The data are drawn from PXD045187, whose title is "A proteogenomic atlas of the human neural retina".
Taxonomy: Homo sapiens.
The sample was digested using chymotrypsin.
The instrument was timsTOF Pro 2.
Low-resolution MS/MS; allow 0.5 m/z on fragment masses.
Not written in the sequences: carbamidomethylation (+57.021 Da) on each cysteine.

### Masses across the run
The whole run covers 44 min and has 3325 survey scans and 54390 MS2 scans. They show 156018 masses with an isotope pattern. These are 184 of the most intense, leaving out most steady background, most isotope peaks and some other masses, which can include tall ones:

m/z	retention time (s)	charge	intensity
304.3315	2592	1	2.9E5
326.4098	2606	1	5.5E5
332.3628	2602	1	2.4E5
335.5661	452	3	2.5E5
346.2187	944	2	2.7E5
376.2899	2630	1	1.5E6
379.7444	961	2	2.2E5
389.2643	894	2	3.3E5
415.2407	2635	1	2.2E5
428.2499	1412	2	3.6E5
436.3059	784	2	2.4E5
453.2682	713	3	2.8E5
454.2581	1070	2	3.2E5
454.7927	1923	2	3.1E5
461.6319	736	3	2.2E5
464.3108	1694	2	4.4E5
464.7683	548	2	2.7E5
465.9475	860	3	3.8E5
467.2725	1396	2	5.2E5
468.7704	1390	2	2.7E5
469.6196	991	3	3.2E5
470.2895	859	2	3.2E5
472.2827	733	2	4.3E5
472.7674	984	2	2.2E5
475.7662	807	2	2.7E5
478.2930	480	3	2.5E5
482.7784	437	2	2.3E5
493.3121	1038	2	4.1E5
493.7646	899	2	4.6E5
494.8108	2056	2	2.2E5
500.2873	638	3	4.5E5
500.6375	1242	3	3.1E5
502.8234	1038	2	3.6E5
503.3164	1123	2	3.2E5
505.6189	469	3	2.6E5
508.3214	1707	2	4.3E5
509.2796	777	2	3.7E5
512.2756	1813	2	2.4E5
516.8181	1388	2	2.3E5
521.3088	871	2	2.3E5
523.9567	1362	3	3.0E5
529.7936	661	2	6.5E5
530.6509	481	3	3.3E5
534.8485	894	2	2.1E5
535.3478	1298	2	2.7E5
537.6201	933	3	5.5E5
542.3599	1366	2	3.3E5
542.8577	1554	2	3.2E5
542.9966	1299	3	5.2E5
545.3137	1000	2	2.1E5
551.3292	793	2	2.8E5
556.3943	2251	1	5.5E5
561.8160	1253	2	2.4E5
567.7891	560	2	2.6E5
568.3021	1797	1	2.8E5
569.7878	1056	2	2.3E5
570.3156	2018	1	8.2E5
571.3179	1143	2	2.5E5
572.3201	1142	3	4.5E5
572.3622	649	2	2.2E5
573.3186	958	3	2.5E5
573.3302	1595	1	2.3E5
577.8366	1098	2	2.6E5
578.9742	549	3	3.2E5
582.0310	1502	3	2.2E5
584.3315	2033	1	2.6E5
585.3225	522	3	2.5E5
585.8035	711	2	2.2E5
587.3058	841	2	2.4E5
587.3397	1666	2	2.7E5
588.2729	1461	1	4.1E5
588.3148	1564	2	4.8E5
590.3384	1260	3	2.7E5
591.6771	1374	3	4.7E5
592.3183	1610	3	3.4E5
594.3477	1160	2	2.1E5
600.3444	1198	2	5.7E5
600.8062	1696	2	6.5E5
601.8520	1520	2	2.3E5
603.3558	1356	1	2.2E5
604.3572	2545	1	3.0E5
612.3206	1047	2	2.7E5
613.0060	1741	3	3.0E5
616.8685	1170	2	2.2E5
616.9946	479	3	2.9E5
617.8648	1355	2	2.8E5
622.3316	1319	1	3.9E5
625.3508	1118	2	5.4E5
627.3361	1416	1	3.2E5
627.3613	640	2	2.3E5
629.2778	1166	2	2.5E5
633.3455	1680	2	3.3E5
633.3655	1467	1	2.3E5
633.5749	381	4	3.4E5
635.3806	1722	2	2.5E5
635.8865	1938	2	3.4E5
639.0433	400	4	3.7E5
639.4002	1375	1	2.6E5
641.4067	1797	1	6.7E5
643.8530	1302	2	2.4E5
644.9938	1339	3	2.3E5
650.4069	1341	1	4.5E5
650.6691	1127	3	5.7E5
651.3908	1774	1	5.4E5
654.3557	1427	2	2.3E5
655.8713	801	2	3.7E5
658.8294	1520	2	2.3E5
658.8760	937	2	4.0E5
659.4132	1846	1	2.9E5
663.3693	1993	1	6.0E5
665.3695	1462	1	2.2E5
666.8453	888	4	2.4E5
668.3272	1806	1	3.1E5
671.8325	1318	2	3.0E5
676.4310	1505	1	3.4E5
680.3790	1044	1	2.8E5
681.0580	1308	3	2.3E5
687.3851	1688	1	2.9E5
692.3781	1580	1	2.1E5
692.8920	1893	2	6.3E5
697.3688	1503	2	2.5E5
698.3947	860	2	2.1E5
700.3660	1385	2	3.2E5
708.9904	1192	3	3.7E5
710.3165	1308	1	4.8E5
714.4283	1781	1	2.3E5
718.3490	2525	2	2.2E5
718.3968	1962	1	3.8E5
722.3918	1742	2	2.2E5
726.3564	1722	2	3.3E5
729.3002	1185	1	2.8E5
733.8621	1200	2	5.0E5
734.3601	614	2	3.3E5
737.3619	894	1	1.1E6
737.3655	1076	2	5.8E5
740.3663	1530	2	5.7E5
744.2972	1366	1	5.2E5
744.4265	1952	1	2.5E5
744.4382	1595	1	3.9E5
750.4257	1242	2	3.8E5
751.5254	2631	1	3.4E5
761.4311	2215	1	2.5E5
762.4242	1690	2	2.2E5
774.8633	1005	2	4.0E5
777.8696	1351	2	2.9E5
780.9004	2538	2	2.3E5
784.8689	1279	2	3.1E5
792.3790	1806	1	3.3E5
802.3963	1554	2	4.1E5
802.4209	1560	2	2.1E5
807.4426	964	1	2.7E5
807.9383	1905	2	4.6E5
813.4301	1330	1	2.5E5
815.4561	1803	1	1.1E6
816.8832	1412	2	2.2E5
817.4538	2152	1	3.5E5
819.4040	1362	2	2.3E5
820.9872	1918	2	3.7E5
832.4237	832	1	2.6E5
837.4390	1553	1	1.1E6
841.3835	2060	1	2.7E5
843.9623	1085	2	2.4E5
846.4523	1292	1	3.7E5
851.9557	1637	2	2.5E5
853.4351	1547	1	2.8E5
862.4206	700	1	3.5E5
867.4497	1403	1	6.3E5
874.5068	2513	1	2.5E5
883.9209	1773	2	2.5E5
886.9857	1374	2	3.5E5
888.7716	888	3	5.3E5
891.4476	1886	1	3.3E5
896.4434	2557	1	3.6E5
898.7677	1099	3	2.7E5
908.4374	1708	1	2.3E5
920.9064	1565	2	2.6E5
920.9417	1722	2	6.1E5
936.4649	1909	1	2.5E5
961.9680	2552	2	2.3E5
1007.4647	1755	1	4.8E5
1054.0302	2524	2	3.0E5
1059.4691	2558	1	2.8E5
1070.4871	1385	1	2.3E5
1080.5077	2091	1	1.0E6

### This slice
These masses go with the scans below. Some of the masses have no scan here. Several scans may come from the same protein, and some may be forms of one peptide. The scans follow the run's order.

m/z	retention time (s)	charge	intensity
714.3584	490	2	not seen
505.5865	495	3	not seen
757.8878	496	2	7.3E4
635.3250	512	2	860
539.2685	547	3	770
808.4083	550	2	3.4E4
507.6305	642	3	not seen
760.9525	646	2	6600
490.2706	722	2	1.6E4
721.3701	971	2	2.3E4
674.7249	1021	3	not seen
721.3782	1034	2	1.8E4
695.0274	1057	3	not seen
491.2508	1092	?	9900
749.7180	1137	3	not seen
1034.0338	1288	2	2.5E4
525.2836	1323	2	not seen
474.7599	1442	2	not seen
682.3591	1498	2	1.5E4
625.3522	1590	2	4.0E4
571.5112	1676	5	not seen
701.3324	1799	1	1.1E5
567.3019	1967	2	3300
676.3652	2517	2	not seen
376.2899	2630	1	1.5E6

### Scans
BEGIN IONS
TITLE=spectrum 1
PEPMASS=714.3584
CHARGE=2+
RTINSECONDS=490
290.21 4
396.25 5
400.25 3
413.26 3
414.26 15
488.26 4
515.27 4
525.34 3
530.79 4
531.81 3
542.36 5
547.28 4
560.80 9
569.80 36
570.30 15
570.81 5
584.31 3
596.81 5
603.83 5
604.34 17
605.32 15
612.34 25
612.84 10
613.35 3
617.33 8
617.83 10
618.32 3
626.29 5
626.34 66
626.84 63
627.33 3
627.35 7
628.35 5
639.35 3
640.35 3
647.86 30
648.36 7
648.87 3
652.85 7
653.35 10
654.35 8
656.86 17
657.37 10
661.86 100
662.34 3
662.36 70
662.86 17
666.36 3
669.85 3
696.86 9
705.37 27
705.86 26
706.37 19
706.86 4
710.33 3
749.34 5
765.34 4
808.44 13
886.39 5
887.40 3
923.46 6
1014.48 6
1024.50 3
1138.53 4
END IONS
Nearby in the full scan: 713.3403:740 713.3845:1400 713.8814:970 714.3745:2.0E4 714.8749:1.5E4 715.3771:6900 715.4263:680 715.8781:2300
Possible sequences:
1. DGKIKHEDTNLAS: 75%
2. DGKLKHEDTNLAS: 25%
Leucine and isoleucine cannot be told apart here.
Fragment assignments under the best match:
290.21 → y3
749.34 → y7
886.39 → y8
1014.48 → y9
656.86 → y12(2+)
414.26 → b4
542.36 → b5
808.44 → b7
923.46 → b8
1024.50 → b9
1138.53 → b10
569.80 → b10(2+)
626.34 → b11(2+)
661.86 → b12(2+)
488.26 → y5-NH3
647.86 → y12-H2O(2+)
396.25 → b4-H2O
525.34 → b5-NH3
662.34 → b6-NH3
705.37 → prec-H2O(2+)
887.40 → y8 iso1

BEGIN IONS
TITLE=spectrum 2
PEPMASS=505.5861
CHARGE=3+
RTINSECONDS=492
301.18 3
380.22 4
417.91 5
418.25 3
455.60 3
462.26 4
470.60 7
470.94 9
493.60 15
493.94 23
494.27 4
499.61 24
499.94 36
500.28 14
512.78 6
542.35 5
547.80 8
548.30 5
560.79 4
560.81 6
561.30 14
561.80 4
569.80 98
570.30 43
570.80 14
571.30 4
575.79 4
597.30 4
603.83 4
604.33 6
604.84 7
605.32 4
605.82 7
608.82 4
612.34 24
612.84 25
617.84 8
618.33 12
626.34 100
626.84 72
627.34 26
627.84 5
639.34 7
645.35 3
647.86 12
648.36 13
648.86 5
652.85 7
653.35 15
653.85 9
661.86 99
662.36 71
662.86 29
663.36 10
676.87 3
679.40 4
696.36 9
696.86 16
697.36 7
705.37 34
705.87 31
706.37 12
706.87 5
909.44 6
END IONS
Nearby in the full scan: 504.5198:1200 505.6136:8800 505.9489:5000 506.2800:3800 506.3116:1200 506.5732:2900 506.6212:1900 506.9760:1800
Possible sequences:
1. DGKIKHEDTNLASS: 75%
2. DGKLKHEDTNLASS: 25%
Leucine and isoleucine cannot be told apart here.
Fragment assignments under the best match:
301.18 → b3
542.35 → b5
679.40 → b6
462.26 → b8(2+)
512.78 → b9(2+)
569.80 → b10(2+)
626.34 → b11(2+)
661.86 → b12(2+)
705.37 → b13(2+)
470.94 → b13(3+)
696.36 → b13-H2O(2+)
499.94 → prec-H2O(3+)

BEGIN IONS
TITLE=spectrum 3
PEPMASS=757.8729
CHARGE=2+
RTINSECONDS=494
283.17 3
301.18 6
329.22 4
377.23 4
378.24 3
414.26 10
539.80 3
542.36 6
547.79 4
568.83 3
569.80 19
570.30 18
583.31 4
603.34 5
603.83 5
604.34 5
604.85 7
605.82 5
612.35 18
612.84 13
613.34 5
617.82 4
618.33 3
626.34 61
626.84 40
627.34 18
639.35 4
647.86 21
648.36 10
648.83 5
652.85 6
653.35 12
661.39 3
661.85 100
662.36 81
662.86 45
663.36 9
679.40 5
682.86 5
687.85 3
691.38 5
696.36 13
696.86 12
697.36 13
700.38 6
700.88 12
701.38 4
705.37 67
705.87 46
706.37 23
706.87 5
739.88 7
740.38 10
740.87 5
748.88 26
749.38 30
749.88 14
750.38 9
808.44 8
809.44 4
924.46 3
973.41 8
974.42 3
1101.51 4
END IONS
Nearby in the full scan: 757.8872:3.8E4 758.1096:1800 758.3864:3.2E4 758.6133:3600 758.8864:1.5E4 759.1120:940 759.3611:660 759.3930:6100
Possible sequences:
1. DGKIKHEDTNLASS: 75%
2. DGKLKHEDTNLASS: 25%
Leucine and isoleucine cannot be told apart here.
Fragment assignments under the best match:
377.23 → y4
973.41 → y9
1101.51 → y10
700.38 → y13(2+)
301.18 → b3
414.26 → b4
542.36 → b5
679.40 → b6
808.44 → b7
569.80 → b10(2+)
626.34 → b11(2+)
661.85 → b12(2+)
705.37 → b13(2+)
283.17 → b3-H2O
661.39 → b6-H2O
662.36 → b6-NH3
748.88 → prec-H2O(2+)
809.44 → b7 iso1
974.42 → y9 iso1

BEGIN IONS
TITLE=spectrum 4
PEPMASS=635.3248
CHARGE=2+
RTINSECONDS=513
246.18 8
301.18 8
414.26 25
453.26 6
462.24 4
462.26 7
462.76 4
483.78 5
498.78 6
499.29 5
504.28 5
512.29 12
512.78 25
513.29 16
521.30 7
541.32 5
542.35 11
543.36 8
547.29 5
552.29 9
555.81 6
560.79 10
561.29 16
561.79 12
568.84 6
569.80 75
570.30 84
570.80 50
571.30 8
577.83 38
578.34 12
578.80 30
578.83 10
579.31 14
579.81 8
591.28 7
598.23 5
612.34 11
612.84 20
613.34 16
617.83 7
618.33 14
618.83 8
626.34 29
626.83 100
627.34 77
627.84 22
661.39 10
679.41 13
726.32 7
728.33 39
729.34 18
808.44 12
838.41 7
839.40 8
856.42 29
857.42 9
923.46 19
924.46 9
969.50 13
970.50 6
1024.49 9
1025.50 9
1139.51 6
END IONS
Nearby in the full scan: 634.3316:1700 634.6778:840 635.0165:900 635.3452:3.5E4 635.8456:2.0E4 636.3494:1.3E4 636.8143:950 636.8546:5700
Possible sequences:
1. DGKIKHEDTNL: 85%
2. DGKLKHEDTNL: 15%
Leucine and isoleucine cannot be told apart here.
Fragment assignments under the best match:
246.18 → y2
462.26 → y4
591.28 → y5
728.33 → y6
856.42 → y7
969.50 → y8
577.83 → y10(2+)
301.18 → b3
414.26 → b4
542.35 → b5
679.41 → b6
808.44 → b7
923.46 → b8
1024.49 → b9
512.78 → b9(2+)
569.80 → b10(2+)
838.41 → y7-H2O
839.40 → y7-NH3
568.84 → y10-H2O(2+)
661.39 → b6-H2O
626.34 → prec-H2O(2+)
729.34 → y6 iso1
857.42 → y7 iso1
924.46 → b8 iso1
970.50 → y8 iso1

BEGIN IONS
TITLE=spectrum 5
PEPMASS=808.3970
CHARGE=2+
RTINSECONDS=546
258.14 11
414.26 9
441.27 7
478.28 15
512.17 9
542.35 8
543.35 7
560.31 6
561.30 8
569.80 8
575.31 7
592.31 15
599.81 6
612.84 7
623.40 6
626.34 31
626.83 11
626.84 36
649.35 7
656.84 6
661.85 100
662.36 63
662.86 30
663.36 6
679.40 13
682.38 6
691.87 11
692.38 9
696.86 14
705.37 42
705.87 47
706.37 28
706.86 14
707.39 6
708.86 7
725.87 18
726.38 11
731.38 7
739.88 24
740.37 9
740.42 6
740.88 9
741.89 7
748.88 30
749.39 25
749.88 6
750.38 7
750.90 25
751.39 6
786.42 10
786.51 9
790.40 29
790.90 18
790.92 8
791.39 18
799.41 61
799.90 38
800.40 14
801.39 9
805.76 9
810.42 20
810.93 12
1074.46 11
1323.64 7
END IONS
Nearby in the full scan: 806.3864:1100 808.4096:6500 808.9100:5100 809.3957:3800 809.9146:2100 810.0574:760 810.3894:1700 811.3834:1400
Relative to scan 4, the neutral mass is about 346.14 Da heavier. The peaks in common include that scan's b4, b5, b6 and b10(2+). Moved by the same mass, divided by the ion's charge: that scan's y2 to 592.31 (y6 here), y6 to 1074.46 (y10 here), y10(2+) to 750.90 (y14(2+) here).
Possible sequences:
1. DGKIKHEDTNLASST: 75%
2. DGKLKHEDTNLASST: 25%
Leucine and isoleucine cannot be told apart here.
Fragment assignments under the best match:
478.28 → y5
592.31 → y6
1074.46 → y10
750.90 → y14(2+)
414.26 → b4
542.35 → b5
679.40 → b6
569.80 → b10(2+)
626.34 → b11(2+)
661.85 → b12(2+)
705.37 → b13(2+)
748.88 → b14(2+)
575.31 → y6-NH3
649.35 → y12-H2O(2+)
662.36 → b6-NH3
790.40 → b7-H2O or y8-H2O
799.41 → prec-H2O(2+)

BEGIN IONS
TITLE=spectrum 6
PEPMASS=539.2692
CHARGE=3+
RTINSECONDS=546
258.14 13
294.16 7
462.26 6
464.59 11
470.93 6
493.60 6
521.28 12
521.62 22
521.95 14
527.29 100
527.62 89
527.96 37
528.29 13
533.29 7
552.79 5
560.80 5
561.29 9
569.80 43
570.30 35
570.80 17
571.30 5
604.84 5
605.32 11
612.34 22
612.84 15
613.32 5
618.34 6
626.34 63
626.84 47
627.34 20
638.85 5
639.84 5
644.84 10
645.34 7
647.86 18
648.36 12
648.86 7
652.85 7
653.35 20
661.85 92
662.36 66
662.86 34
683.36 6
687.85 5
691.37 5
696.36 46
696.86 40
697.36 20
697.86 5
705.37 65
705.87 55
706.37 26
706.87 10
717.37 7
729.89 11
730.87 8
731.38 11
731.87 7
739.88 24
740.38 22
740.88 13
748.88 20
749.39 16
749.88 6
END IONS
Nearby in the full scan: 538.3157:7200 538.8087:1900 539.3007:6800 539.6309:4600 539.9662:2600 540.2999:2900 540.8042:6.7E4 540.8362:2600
Possible sequences:
1. DGKIKHEDTNLASST: 65%
2. DGKLKHEDTNLASST: 25%
Leucine and isoleucine cannot be told apart here.
Fragment assignments under the best match:
294.16 → y3
462.26 → b8(2+)
569.80 → b10(2+)
626.34 → b11(2+)
661.85 → b12(2+)
705.37 → b13(2+)
748.88 → b14(2+)
739.88 → b14-H2O(2+)

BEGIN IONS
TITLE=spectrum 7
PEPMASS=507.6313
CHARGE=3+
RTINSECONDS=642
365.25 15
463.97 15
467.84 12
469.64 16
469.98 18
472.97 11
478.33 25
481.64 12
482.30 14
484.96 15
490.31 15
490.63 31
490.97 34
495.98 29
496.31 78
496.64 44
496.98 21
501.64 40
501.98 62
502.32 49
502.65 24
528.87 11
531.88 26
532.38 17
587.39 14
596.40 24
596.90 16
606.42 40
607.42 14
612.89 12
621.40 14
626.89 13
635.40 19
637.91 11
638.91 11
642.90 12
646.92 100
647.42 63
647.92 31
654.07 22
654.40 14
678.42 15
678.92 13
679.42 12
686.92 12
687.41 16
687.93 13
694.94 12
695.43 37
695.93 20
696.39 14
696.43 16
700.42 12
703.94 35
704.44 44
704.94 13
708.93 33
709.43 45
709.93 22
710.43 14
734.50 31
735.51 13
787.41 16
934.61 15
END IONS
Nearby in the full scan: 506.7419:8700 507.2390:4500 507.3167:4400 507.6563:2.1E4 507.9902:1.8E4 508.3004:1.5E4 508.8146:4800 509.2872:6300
Possible sequences:
1. NNTEKTVKKIKAF: 99%
Fragment assignments:
365.25 → y3
478.33 → y4
606.42 → y5
734.50 → y6
934.61 → y8
467.84 → y8(2+)
531.88 → y9(2+)
596.40 → y10(2+)
646.92 → y11(2+)
703.94 → y12(2+)
587.39 → b5
787.41 → b7
642.90 → b11(2+)
678.42 → b12(2+)
501.98 → prec-H2O(3+)
607.42 → y5 iso1
735.51 → y6 iso1

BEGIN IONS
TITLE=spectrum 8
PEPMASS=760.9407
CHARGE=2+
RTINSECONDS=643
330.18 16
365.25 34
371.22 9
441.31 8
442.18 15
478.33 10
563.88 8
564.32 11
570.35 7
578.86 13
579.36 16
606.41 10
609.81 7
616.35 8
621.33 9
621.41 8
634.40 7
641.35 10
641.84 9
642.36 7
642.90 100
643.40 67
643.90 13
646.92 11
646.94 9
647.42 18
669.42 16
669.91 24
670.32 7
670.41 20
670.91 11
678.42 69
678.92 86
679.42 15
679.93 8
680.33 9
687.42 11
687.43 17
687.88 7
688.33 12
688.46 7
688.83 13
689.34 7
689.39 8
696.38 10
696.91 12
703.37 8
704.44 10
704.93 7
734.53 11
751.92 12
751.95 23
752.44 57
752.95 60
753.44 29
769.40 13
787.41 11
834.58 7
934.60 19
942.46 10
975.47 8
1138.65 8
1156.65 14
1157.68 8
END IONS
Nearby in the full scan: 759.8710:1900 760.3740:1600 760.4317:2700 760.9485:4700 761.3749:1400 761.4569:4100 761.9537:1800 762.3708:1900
Same neutral mass as scan 7, at another charge and at about the same time. Shared peaks include scan 7's b11(2+), b12(2+), y3, y4, y5, y6, y8 and y11(2+).
Possible sequences:
1. NNTEKTVKKIKAF: 99%
Fragment assignments:
365.25 → y3
478.33 → y4
606.41 → y5
734.53 → y6
934.60 → y8
646.92 → y11(2+)
330.18 → b3
787.41 → b7
1156.65 → b10
642.90 → b11(2+)
678.42 → b12(2+)
441.31 → b4-H2O
442.18 → b4-NH3
570.35 → b5-NH3
670.41 → b6-H2O
769.40 → b7-H2O
1138.65 → b10-H2O
751.95 → prec-H2O(2+)
1157.68 → b10 iso1

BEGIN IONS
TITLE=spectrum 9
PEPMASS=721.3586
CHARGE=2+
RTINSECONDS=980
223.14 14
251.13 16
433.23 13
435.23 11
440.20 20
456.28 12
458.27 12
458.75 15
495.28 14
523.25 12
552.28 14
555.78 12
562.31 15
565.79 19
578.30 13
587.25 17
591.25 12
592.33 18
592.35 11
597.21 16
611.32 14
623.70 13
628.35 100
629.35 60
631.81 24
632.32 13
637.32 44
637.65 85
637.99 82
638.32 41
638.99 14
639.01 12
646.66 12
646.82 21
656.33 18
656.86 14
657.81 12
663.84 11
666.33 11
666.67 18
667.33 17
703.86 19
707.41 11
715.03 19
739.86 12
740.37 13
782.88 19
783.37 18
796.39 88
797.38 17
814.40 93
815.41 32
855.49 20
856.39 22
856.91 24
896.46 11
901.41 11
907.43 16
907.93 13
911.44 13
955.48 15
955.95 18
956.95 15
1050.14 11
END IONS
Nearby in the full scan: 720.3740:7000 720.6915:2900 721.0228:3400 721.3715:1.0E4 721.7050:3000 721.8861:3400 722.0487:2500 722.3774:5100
Possible sequences:
1. EEAQEKVPPNSTL: 99%
Fragment assignments:
628.35 → y6
855.49 → y8
592.33 → y11(2+)
656.86 → y12(2+)
458.27 → b4
587.25 → b5
814.40 → b7
911.44 → b8
611.32 → y6-NH3
440.20 → b4-H2O
796.39 → b7-H2O
815.41 → b7 iso1

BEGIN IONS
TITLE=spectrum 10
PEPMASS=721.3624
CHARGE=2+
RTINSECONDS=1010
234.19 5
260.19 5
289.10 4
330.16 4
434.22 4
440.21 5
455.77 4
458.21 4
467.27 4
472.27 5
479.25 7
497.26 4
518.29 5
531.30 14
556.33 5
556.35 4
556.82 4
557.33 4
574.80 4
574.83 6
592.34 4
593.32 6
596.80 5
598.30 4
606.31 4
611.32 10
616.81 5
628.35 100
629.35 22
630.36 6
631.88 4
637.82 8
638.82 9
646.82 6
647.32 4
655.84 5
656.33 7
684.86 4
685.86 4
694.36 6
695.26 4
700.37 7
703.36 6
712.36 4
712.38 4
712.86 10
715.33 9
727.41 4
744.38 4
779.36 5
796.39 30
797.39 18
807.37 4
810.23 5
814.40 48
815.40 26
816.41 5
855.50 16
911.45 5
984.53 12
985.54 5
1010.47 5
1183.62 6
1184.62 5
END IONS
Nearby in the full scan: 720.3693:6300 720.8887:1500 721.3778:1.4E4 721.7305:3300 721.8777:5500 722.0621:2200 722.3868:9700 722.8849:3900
Same precursor as scan 9 and at about the same time. Shared peaks include scan 9's b4, b7, b8, y6, y8 and y11(2+).
Possible sequences:
1. EEAQEKVPPNSTL: 99%
Fragment assignments:
434.22 → y4
531.30 → y5
628.35 → y6
727.41 → y7
855.50 → y8
984.53 → y9
556.82 → y10(2+)
1183.62 → y11
592.34 → y11(2+)
330.16 → b3
458.21 → b4
715.33 → b6
814.40 → b7
911.45 → b8
611.32 → y6-NH3
440.21 → b4-H2O
796.39 → b7-H2O
712.36 → prec-H2O(2+)
629.35 → y6 iso1
815.40 → b7 iso1
985.54 → y9 iso1
1184.62 → y11 iso1

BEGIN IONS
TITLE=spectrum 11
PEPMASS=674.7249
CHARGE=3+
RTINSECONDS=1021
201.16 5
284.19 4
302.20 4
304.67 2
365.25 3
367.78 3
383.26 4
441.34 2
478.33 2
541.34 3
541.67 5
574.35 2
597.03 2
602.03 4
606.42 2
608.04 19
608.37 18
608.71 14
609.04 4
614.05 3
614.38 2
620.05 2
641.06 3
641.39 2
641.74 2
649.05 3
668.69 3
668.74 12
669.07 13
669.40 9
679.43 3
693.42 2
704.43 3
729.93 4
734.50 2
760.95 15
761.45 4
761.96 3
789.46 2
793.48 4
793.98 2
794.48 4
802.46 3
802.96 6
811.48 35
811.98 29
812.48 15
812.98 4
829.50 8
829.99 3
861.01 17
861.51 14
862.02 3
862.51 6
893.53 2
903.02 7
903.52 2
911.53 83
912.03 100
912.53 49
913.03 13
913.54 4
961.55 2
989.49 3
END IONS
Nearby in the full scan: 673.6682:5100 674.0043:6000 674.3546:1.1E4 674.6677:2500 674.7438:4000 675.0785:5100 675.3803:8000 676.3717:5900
Against scan 7, the neutral mass is about 501.28 Da heavier. Shared peaks include scan 7's y3, y4, y5 and y6. Shifted by that mass, divided by the ion's charge: scan 7's b11(2+) to 893.53 (b16(2+) here).
Possible sequences:
1. TVTVTNNTEKTVKKIKAF: 99%
Fragment assignments:
365.25 → y3
478.33 → y4
606.42 → y5
734.50 → y6
760.95 → y13(2+)
811.48 → y14(2+)
861.01 → y15(2+)
911.53 → y16(2+)
608.04 → y16(3+)
201.16 → b2
302.20 → b3
829.50 → b15(2+)
893.53 → b16(2+)
284.19 → b3-H2O
383.26 → b4-H2O
669.07 → prec-H2O(3+)

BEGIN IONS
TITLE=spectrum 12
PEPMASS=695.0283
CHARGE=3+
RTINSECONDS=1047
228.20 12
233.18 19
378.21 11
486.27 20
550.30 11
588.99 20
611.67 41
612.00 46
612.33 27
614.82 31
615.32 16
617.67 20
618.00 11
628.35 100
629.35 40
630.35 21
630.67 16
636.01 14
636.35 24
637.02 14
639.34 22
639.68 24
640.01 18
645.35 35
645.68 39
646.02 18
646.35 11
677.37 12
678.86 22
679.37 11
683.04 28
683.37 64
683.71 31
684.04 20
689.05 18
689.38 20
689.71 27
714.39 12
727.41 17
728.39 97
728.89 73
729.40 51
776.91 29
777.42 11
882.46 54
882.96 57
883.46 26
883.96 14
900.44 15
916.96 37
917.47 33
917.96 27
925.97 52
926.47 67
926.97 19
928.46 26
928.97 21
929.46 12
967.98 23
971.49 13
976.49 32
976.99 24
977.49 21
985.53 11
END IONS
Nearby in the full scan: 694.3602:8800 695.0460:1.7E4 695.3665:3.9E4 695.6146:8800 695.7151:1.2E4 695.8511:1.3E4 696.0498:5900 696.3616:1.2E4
Relative to scan 10, the neutral mass is about 641.35 Da heavier. The peaks in common include that scan's y6 and y7. Moved by the same mass: scan 10's b3 to 971.49 (b9 here).
Possible sequences:
1. VKPVAM(ox)EEAQEKVPPNSTL: 99%
Fragment assignments:
233.18 → y2
628.35 → y6
727.41 → y7
928.46 → y17(2+)
228.20 → b2
900.44 → b8
971.49 → b9
550.30 → b10(2+)
614.82 → b11(2+)
678.86 → b12(2+)
728.39 → b13(2+)
776.91 → b14(2+)
882.46 → b16(2+)
926.47 → b17(2+)
976.49 → b18(2+)
486.27 → b9(2+) or b13(3+)
689.38 → prec-H2O(3+)
629.35 → y6 iso1

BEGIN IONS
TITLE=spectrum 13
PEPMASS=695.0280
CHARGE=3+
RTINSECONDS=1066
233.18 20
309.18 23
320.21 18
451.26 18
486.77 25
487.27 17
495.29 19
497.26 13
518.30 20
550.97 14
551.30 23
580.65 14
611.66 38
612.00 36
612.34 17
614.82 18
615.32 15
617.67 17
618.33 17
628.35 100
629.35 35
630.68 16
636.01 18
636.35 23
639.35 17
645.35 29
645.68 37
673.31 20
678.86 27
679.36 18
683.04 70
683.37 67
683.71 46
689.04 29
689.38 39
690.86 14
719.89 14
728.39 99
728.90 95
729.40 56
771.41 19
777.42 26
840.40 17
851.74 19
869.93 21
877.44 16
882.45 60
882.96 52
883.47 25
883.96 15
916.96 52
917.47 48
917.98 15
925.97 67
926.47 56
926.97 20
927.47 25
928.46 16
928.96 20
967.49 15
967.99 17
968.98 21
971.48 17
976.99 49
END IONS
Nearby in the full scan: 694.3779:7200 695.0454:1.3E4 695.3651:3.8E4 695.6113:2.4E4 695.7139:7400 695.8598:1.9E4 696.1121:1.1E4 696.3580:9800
Same precursor as scan 12 and at about the same time. The peaks in common include scan 12's b9, b11(2+), b12(2+), b13(2+), y2 and y6.
Possible sequences:
1. VKPVAM(ox)EEAQEKVPPNSTL: 99%
Fragment assignments:
233.18 → y2
320.21 → y3
628.35 → y6
495.29 → b5
771.41 → b7
971.48 → b9
614.82 → b11(2+)
678.86 → b12(2+)
728.39 → b13(2+)
925.97 → b17(2+)
976.99 → b18(2+)
882.45 → b16(2+) or b8-H2O
967.49 → b18-H2O(2+) or y9-NH3
689.38 → prec-H2O(3+)
629.35 → y6 iso1

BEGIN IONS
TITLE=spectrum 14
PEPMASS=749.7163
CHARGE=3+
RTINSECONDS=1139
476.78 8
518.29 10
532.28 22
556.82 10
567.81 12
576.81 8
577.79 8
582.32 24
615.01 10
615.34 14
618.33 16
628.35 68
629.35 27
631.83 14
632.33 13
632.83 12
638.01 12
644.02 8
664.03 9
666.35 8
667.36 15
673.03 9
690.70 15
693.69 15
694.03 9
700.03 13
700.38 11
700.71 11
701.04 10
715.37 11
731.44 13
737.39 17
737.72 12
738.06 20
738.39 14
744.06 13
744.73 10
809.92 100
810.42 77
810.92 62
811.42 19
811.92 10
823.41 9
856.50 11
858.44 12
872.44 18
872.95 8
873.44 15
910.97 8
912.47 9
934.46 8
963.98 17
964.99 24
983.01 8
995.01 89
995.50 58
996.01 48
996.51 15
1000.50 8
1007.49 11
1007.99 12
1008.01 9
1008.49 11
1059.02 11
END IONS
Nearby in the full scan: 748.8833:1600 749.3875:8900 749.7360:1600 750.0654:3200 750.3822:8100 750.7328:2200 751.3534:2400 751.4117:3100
Possible sequences:
1. YVKPVAM(ox)EEAQEKVPPNSTL as its M+1 isotope: 90%
Fragment assignments:
628.35 → y6
556.82 → y10(2+)
934.46 → b8
532.28 → b9(2+)
567.81 → b10(2+)
631.83 → b11(2+)
809.92 → b14(2+)
858.44 → b15(2+)
963.98 → b17(2+)
1007.49 → b18(2+)
629.35 → y6 iso1

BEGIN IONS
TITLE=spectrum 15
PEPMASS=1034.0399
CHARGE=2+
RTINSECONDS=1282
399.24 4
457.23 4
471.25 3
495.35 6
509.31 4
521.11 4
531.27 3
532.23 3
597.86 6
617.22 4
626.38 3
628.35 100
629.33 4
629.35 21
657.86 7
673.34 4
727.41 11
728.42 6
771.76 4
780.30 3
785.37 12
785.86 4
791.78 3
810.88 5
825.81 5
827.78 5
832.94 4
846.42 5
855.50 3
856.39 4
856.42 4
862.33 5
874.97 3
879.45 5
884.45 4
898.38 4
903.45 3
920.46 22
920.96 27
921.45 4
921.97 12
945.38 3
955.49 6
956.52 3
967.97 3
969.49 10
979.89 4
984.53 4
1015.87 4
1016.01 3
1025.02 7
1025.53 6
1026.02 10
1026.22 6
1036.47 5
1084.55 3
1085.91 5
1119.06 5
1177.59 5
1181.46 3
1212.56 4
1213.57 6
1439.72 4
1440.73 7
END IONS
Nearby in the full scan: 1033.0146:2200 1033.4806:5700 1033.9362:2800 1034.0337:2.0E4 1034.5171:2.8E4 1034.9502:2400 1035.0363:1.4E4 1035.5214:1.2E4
Compared with scan 13, the neutral mass is about 16.00 Da lighter. Recurring here: scan 13's b5 and y6. Shifted by that mass: scan 13's b9 to 955.49.
Possible sequences:
1. VKPVAMEEAQEKVPPNSTL: 99%
Fragment assignments:
531.27 → y5
628.35 → y6
727.41 → y7
855.50 → y8
920.96 → y17(2+)
495.35 → b5
626.38 → b6
884.45 → b8
955.49 → b9
1212.56 → b11
1439.72 → b13
856.42 → a8
1026.02 → prec-NH3(2+)
629.33 → y6 iso1
728.42 → y7 iso1
956.52 → b9 iso1

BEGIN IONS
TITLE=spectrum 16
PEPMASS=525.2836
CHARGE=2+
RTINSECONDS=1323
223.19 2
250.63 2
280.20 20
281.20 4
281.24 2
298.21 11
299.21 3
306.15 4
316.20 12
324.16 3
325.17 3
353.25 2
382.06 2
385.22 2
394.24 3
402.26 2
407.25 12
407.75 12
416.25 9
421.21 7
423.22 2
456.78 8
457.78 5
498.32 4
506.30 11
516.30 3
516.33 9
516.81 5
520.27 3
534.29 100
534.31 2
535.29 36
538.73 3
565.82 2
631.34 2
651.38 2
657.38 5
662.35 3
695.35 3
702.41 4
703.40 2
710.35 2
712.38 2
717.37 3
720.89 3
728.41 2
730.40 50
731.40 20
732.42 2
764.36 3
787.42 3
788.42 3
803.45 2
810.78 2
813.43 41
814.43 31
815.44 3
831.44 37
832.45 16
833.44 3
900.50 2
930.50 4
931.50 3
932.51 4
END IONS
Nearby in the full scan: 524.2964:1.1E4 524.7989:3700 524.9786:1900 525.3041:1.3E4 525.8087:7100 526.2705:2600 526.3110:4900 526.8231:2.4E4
Possible sequences:
1. HGEPIPVTVT: 99%
Fragment assignments:
324.16 → b3
421.21 → b4
534.29 → b5
631.34 → b6
316.20 → b6(2+)
730.40 → b7
831.44 → b8
416.25 → b8(2+)
930.50 → b9
498.32 → y5-H2O
306.15 → b3-H2O
712.38 → b7-H2O
813.43 → b8-H2O
407.25 → b8-H2O(2+)
506.30 → a5
702.41 → a7
803.45 → a8
731.40 → b7 iso1
832.45 → b8 iso1
931.50 → b9 iso1

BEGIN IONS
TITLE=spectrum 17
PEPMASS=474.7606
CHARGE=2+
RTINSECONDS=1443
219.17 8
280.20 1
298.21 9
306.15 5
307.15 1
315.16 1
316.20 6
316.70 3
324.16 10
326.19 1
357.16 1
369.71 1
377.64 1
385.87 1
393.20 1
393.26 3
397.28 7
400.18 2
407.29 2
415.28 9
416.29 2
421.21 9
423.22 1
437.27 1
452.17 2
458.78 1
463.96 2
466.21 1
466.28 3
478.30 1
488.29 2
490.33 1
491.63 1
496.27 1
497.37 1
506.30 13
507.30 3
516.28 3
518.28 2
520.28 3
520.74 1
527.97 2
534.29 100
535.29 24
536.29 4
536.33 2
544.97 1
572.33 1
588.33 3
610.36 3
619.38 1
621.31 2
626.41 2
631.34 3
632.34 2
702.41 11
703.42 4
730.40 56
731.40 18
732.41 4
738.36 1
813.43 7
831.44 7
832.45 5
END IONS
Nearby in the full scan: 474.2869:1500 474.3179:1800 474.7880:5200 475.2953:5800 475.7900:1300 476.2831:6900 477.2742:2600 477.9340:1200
Against scan 16, the neutral mass is about 101.05 Da lighter. Shared peaks include that scan's b3, b4, b5, b6, b7 and b8.
Possible sequences:
1. HGEPIPVTV: 99%
Fragment assignments:
219.17 → y2
415.28 → y4
324.16 → b3
421.21 → b4
534.29 → b5
631.34 → b6
730.40 → b7
831.44 → b8
397.28 → y4-H2O
306.15 → b3-H2O
516.28 → b5-H2O
813.43 → b8-H2O
393.26 → a4
506.30 → a5
702.41 → a7
416.29 → y4 iso1
535.29 → b5 iso1
731.40 → b7 iso1
832.45 → b8 iso1

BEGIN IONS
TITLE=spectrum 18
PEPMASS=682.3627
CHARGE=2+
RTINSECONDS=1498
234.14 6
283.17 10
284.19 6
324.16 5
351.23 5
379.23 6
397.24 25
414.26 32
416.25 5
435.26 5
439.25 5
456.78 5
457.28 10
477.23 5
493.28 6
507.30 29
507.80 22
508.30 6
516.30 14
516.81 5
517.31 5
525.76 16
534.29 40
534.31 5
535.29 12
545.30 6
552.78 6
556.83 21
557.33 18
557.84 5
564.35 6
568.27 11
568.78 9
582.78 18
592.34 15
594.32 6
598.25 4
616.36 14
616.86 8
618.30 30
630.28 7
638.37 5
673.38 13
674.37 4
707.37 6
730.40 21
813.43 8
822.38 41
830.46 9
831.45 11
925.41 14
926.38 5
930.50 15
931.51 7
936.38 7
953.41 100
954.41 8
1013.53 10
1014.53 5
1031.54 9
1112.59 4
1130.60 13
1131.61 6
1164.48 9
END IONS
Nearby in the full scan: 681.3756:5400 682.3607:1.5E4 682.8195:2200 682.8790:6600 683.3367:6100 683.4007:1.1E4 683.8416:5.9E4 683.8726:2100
Relative to scan 16, the neutral mass is about 314.16 Da heavier. Recurring here: that scan's b3, b5, b7, b8 and b9.
Possible sequences:
1. HGEPIPVTVTVTN: 99%
Fragment assignments:
234.14 → y2
830.46 → y8
324.16 → b3
534.29 → b5
730.40 → b7
831.45 → b8
930.50 → b9
1031.54 → b10
1130.60 → b11
1013.53 → b10-H2O
1112.59 → b11-H2O
516.30 → b5-H2O or y5-NH3
616.36 → y6-H2O or b12(2+)
813.43 → b8-H2O or y8-NH3
673.38 → prec-H2O(2+)
931.51 → b9 iso1
1014.53 → b10-H2O iso1
1131.61 → b11 iso1

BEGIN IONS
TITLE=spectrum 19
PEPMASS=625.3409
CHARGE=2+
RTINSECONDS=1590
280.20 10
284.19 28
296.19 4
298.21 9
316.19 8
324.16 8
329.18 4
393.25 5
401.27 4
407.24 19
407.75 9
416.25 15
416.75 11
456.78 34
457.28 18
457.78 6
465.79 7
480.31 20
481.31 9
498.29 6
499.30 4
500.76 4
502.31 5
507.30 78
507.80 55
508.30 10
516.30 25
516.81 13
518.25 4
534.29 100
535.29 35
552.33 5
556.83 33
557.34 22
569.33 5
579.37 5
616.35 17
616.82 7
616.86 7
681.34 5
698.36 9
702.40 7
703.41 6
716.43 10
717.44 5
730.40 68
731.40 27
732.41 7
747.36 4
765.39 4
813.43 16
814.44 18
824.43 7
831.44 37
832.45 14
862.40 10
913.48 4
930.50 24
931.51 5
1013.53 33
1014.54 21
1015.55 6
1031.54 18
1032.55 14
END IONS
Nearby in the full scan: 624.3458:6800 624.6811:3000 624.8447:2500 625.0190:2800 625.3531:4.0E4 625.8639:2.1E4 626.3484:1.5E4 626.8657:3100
Against scan 18, this peptide measures about 114.04 Da lighter. The peaks in common include scan 18's b3, b5, b7, b8, b9 and b10. Moved by the same mass: scan 18's y8 to 716.43 (y7 here).
Possible sequences:
1. HGEPIPVTVTVT: 99%
Fragment assignments:
716.43 → y7
324.16 → b3
534.29 → b5
730.40 → b7
831.44 → b8
416.25 → b8(2+)
930.50 → b9
1031.54 → b10
401.27 → y4-H2O
502.31 → y5-H2O
516.30 → b5-H2O
813.43 → b8-H2O
1013.53 → b10-H2O
296.19 → a3
393.25 → a4
702.40 → a7
616.35 → prec-H2O(2+)
535.29 → b5 iso1
717.44 → y7 iso1
731.40 → b7 iso1
832.45 → b8 iso1
931.51 → b9 iso1
1014.54 → b10-H2O iso1
1032.55 → b10 iso1

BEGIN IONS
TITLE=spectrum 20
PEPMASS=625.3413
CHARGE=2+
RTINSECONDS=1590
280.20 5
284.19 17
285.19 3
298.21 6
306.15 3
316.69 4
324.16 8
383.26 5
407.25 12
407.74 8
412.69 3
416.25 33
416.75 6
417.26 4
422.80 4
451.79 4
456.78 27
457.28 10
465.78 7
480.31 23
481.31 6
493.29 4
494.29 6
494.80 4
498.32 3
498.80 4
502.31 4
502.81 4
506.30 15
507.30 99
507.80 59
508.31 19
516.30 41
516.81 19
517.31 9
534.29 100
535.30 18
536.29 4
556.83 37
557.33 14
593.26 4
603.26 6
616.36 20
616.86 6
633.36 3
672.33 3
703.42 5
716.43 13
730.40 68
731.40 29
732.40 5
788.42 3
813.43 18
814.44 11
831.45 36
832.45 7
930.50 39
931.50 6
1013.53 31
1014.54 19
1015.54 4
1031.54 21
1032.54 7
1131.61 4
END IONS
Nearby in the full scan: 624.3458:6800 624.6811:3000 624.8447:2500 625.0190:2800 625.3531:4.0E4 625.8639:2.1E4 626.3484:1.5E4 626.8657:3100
Same precursor as scan 19 and at about the same time. Recurring here: scan 19's b3, b5, b7, b8, b8(2+), b9, b10 and y7.
Possible sequences:
1. HGEPIPVTVTVT: 99%
Fragment assignments:
716.43 → y7
324.16 → b3
534.29 → b5
730.40 → b7
831.45 → b8
416.25 → b8(2+)
930.50 → b9
1031.54 → b10
502.31 → y5-H2O
306.15 → b3-H2O
813.43 → b8-H2O
1013.53 → b10-H2O
506.30 → a5
516.30 → b5-H2O or b10(2+)
616.36 → prec-H2O(2+)
535.30 → b5 iso1
731.40 → b7 iso1
814.44 → b8-H2O iso1
832.45 → b8 iso1
931.50 → b9 iso1
1014.54 → b10-H2O iso1
1032.54 → b10 iso1

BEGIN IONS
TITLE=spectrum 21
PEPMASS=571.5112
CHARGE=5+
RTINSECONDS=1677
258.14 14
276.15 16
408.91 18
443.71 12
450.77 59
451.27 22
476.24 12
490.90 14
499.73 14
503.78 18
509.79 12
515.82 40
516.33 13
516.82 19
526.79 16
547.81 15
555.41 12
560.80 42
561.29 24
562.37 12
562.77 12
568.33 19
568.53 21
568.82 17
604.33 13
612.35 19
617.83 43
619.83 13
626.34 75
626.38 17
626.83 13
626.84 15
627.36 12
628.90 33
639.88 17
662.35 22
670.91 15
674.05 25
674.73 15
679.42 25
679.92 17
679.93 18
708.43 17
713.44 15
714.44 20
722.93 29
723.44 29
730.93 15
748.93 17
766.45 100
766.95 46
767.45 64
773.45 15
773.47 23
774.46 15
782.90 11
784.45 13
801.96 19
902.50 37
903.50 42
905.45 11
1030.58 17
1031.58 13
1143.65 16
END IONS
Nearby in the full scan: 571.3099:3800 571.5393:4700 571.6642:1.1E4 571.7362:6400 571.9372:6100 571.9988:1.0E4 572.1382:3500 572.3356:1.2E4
Possible sequences:
1. DGKIKHEDTNLASSTIIKEGIDRTVL: 90%
Fragment assignments:
773.47 → y7
902.50 → y8
1030.58 → y9
515.82 → y9(2+)
1143.65 → y10
628.90 → y11(2+)
722.93 → y13(2+)
766.45 → y14(2+)
801.96 → y15(2+)
679.42 → b6
626.34 → b11(2+)
748.93 → b14(2+)
905.45 → b8-H2O
903.50 → b17-H2O(2+)
774.46 → y7 iso1
1031.58 → y9 iso1

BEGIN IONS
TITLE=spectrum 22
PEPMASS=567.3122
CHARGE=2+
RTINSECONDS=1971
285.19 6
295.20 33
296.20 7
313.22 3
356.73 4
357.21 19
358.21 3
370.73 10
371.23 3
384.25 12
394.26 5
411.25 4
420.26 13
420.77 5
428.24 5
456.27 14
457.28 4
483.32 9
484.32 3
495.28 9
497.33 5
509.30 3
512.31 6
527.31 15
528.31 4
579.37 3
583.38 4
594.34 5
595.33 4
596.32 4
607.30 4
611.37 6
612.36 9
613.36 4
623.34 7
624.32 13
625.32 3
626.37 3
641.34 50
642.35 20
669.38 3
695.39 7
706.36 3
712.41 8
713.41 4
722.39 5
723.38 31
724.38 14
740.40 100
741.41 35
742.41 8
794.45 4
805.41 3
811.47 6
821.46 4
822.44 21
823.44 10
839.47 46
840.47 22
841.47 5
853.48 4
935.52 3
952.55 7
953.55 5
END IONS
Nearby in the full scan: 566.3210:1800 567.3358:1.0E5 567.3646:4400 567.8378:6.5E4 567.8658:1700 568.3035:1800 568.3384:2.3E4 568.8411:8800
Possible sequences:
1. VEQVANVVLY: 99%
Fragment assignments:
295.20 → y2
394.26 → y3
607.30 → y5
357.21 → b3
456.27 → b4
527.31 → b5
641.34 → b6
740.40 → b7
839.47 → b8
952.55 → b9
509.30 → b5-H2O
623.34 → b6-H2O
624.32 → b6-NH3
722.39 → b7-H2O
723.38 → b7-NH3
821.46 → b8-H2O
822.44 → b8-NH3
935.52 → b9-NH3
428.24 → a4
712.41 → a7
811.47 → a8
358.21 → b3 iso1
457.28 → b4 iso1
528.31 → b5 iso1
625.32 → b6-NH3 iso1
642.35 → b6 iso1
724.38 → b7-NH3 iso1
741.41 → b7 iso1
823.44 → b8-NH3 iso1
840.47 → b8 iso1
953.55 → b9 iso1

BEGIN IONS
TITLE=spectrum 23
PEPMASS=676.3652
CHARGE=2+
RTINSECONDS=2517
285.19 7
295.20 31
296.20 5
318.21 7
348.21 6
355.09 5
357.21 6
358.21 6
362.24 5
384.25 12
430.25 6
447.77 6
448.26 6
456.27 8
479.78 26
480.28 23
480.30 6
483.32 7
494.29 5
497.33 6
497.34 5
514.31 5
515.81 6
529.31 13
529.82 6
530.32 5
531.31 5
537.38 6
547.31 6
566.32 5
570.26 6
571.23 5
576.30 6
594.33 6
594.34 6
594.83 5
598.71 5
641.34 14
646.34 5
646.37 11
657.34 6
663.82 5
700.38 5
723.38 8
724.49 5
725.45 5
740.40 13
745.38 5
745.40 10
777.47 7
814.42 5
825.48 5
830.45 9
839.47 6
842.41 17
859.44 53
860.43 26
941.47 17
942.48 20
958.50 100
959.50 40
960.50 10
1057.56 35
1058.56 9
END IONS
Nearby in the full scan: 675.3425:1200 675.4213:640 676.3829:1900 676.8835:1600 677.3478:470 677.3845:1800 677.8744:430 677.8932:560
Relative to scan 22, this peptide measures about 218.11 Da heavier. Recurring here: that scan's y2. Moved by the same mass: that scan's b5 to 745.40 (b7 here), b6 to 859.44 (b8 here), b7 to 958.50 (b9 here), b8 to 1057.56 (b10 here).
Possible sequences:
1. AFVEQVANVVLY: 99%
Fragment assignments:
295.20 → y2
777.47 → y7
318.21 → b3
745.40 → b7
859.44 → b8
958.50 → b9
1057.56 → b10
657.34 → b6-NH3
842.41 → b8-NH3
941.47 → b9-NH3
547.31 → a5
646.37 → a6
860.43 → b8 iso1
959.50 → b9 iso1
1058.56 → b10 iso1

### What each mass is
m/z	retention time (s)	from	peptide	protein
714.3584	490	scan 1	DGKIKHEDTNLAS (I or L uncertain)	SAG (or a close relative)
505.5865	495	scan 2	DGKIKHEDTNLASS (I or L uncertain)	SAG (or a close relative)
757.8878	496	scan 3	DGKIKHEDTNLASS (I or L uncertain)	SAG (or a close relative)
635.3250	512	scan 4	DGKIKHEDTNL	SAG (or a close relative)
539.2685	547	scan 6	DGKIKHEDTNLASST (I or L uncertain)	SAG (or a close relative)
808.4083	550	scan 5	DGKIKHEDTNLASST (I or L uncertain)	SAG (or a close relative)
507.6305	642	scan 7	NNTEKTVKKIKAF	SAG
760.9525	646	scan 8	NNTEKTVKKIKAF	SAG
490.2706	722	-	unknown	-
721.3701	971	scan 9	EEAQEKVPPNSTL	SAG
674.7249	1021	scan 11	TVTVTNNTEKTVKKIKAF	SAG
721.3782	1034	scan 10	EEAQEKVPPNSTL	SAG
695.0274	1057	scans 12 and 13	VKPVAM(ox)EEAQEKVPPNSTL	SAG
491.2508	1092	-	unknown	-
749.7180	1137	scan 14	YVKPVAM(ox)EEAQEKVPPNSTL as its M+1 isotope	SAG
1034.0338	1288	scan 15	VKPVAMEEAQEKVPPNSTL	SAG
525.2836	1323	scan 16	HGEPIPVTVT	SAG
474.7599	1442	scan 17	HGEPIPVTV	SAG
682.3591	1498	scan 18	HGEPIPVTVTVTN	SAG
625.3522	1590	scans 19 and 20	HGEPIPVTVTVT	SAG
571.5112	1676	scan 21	DGKIKHEDTNLASSTIIKEGIDRTVL	SAG
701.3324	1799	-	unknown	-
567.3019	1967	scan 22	VEQVANVVLY	SAG
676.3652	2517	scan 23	AFVEQVANVVLY	SAG
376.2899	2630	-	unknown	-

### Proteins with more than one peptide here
- Scans 1, 2, 3, 4, 5, 6, 7, 8, 9, 10, 11, 12, 13, 14, 15, 16, 17, 18, 19, 20, 21, 22 and 23: 16 peptides of S-arrestin (SAG, P10523). These scans cover residues 220-254, 259-278 and 300-325 of its 405 residues. 4 of the peptides could also come from a close relative.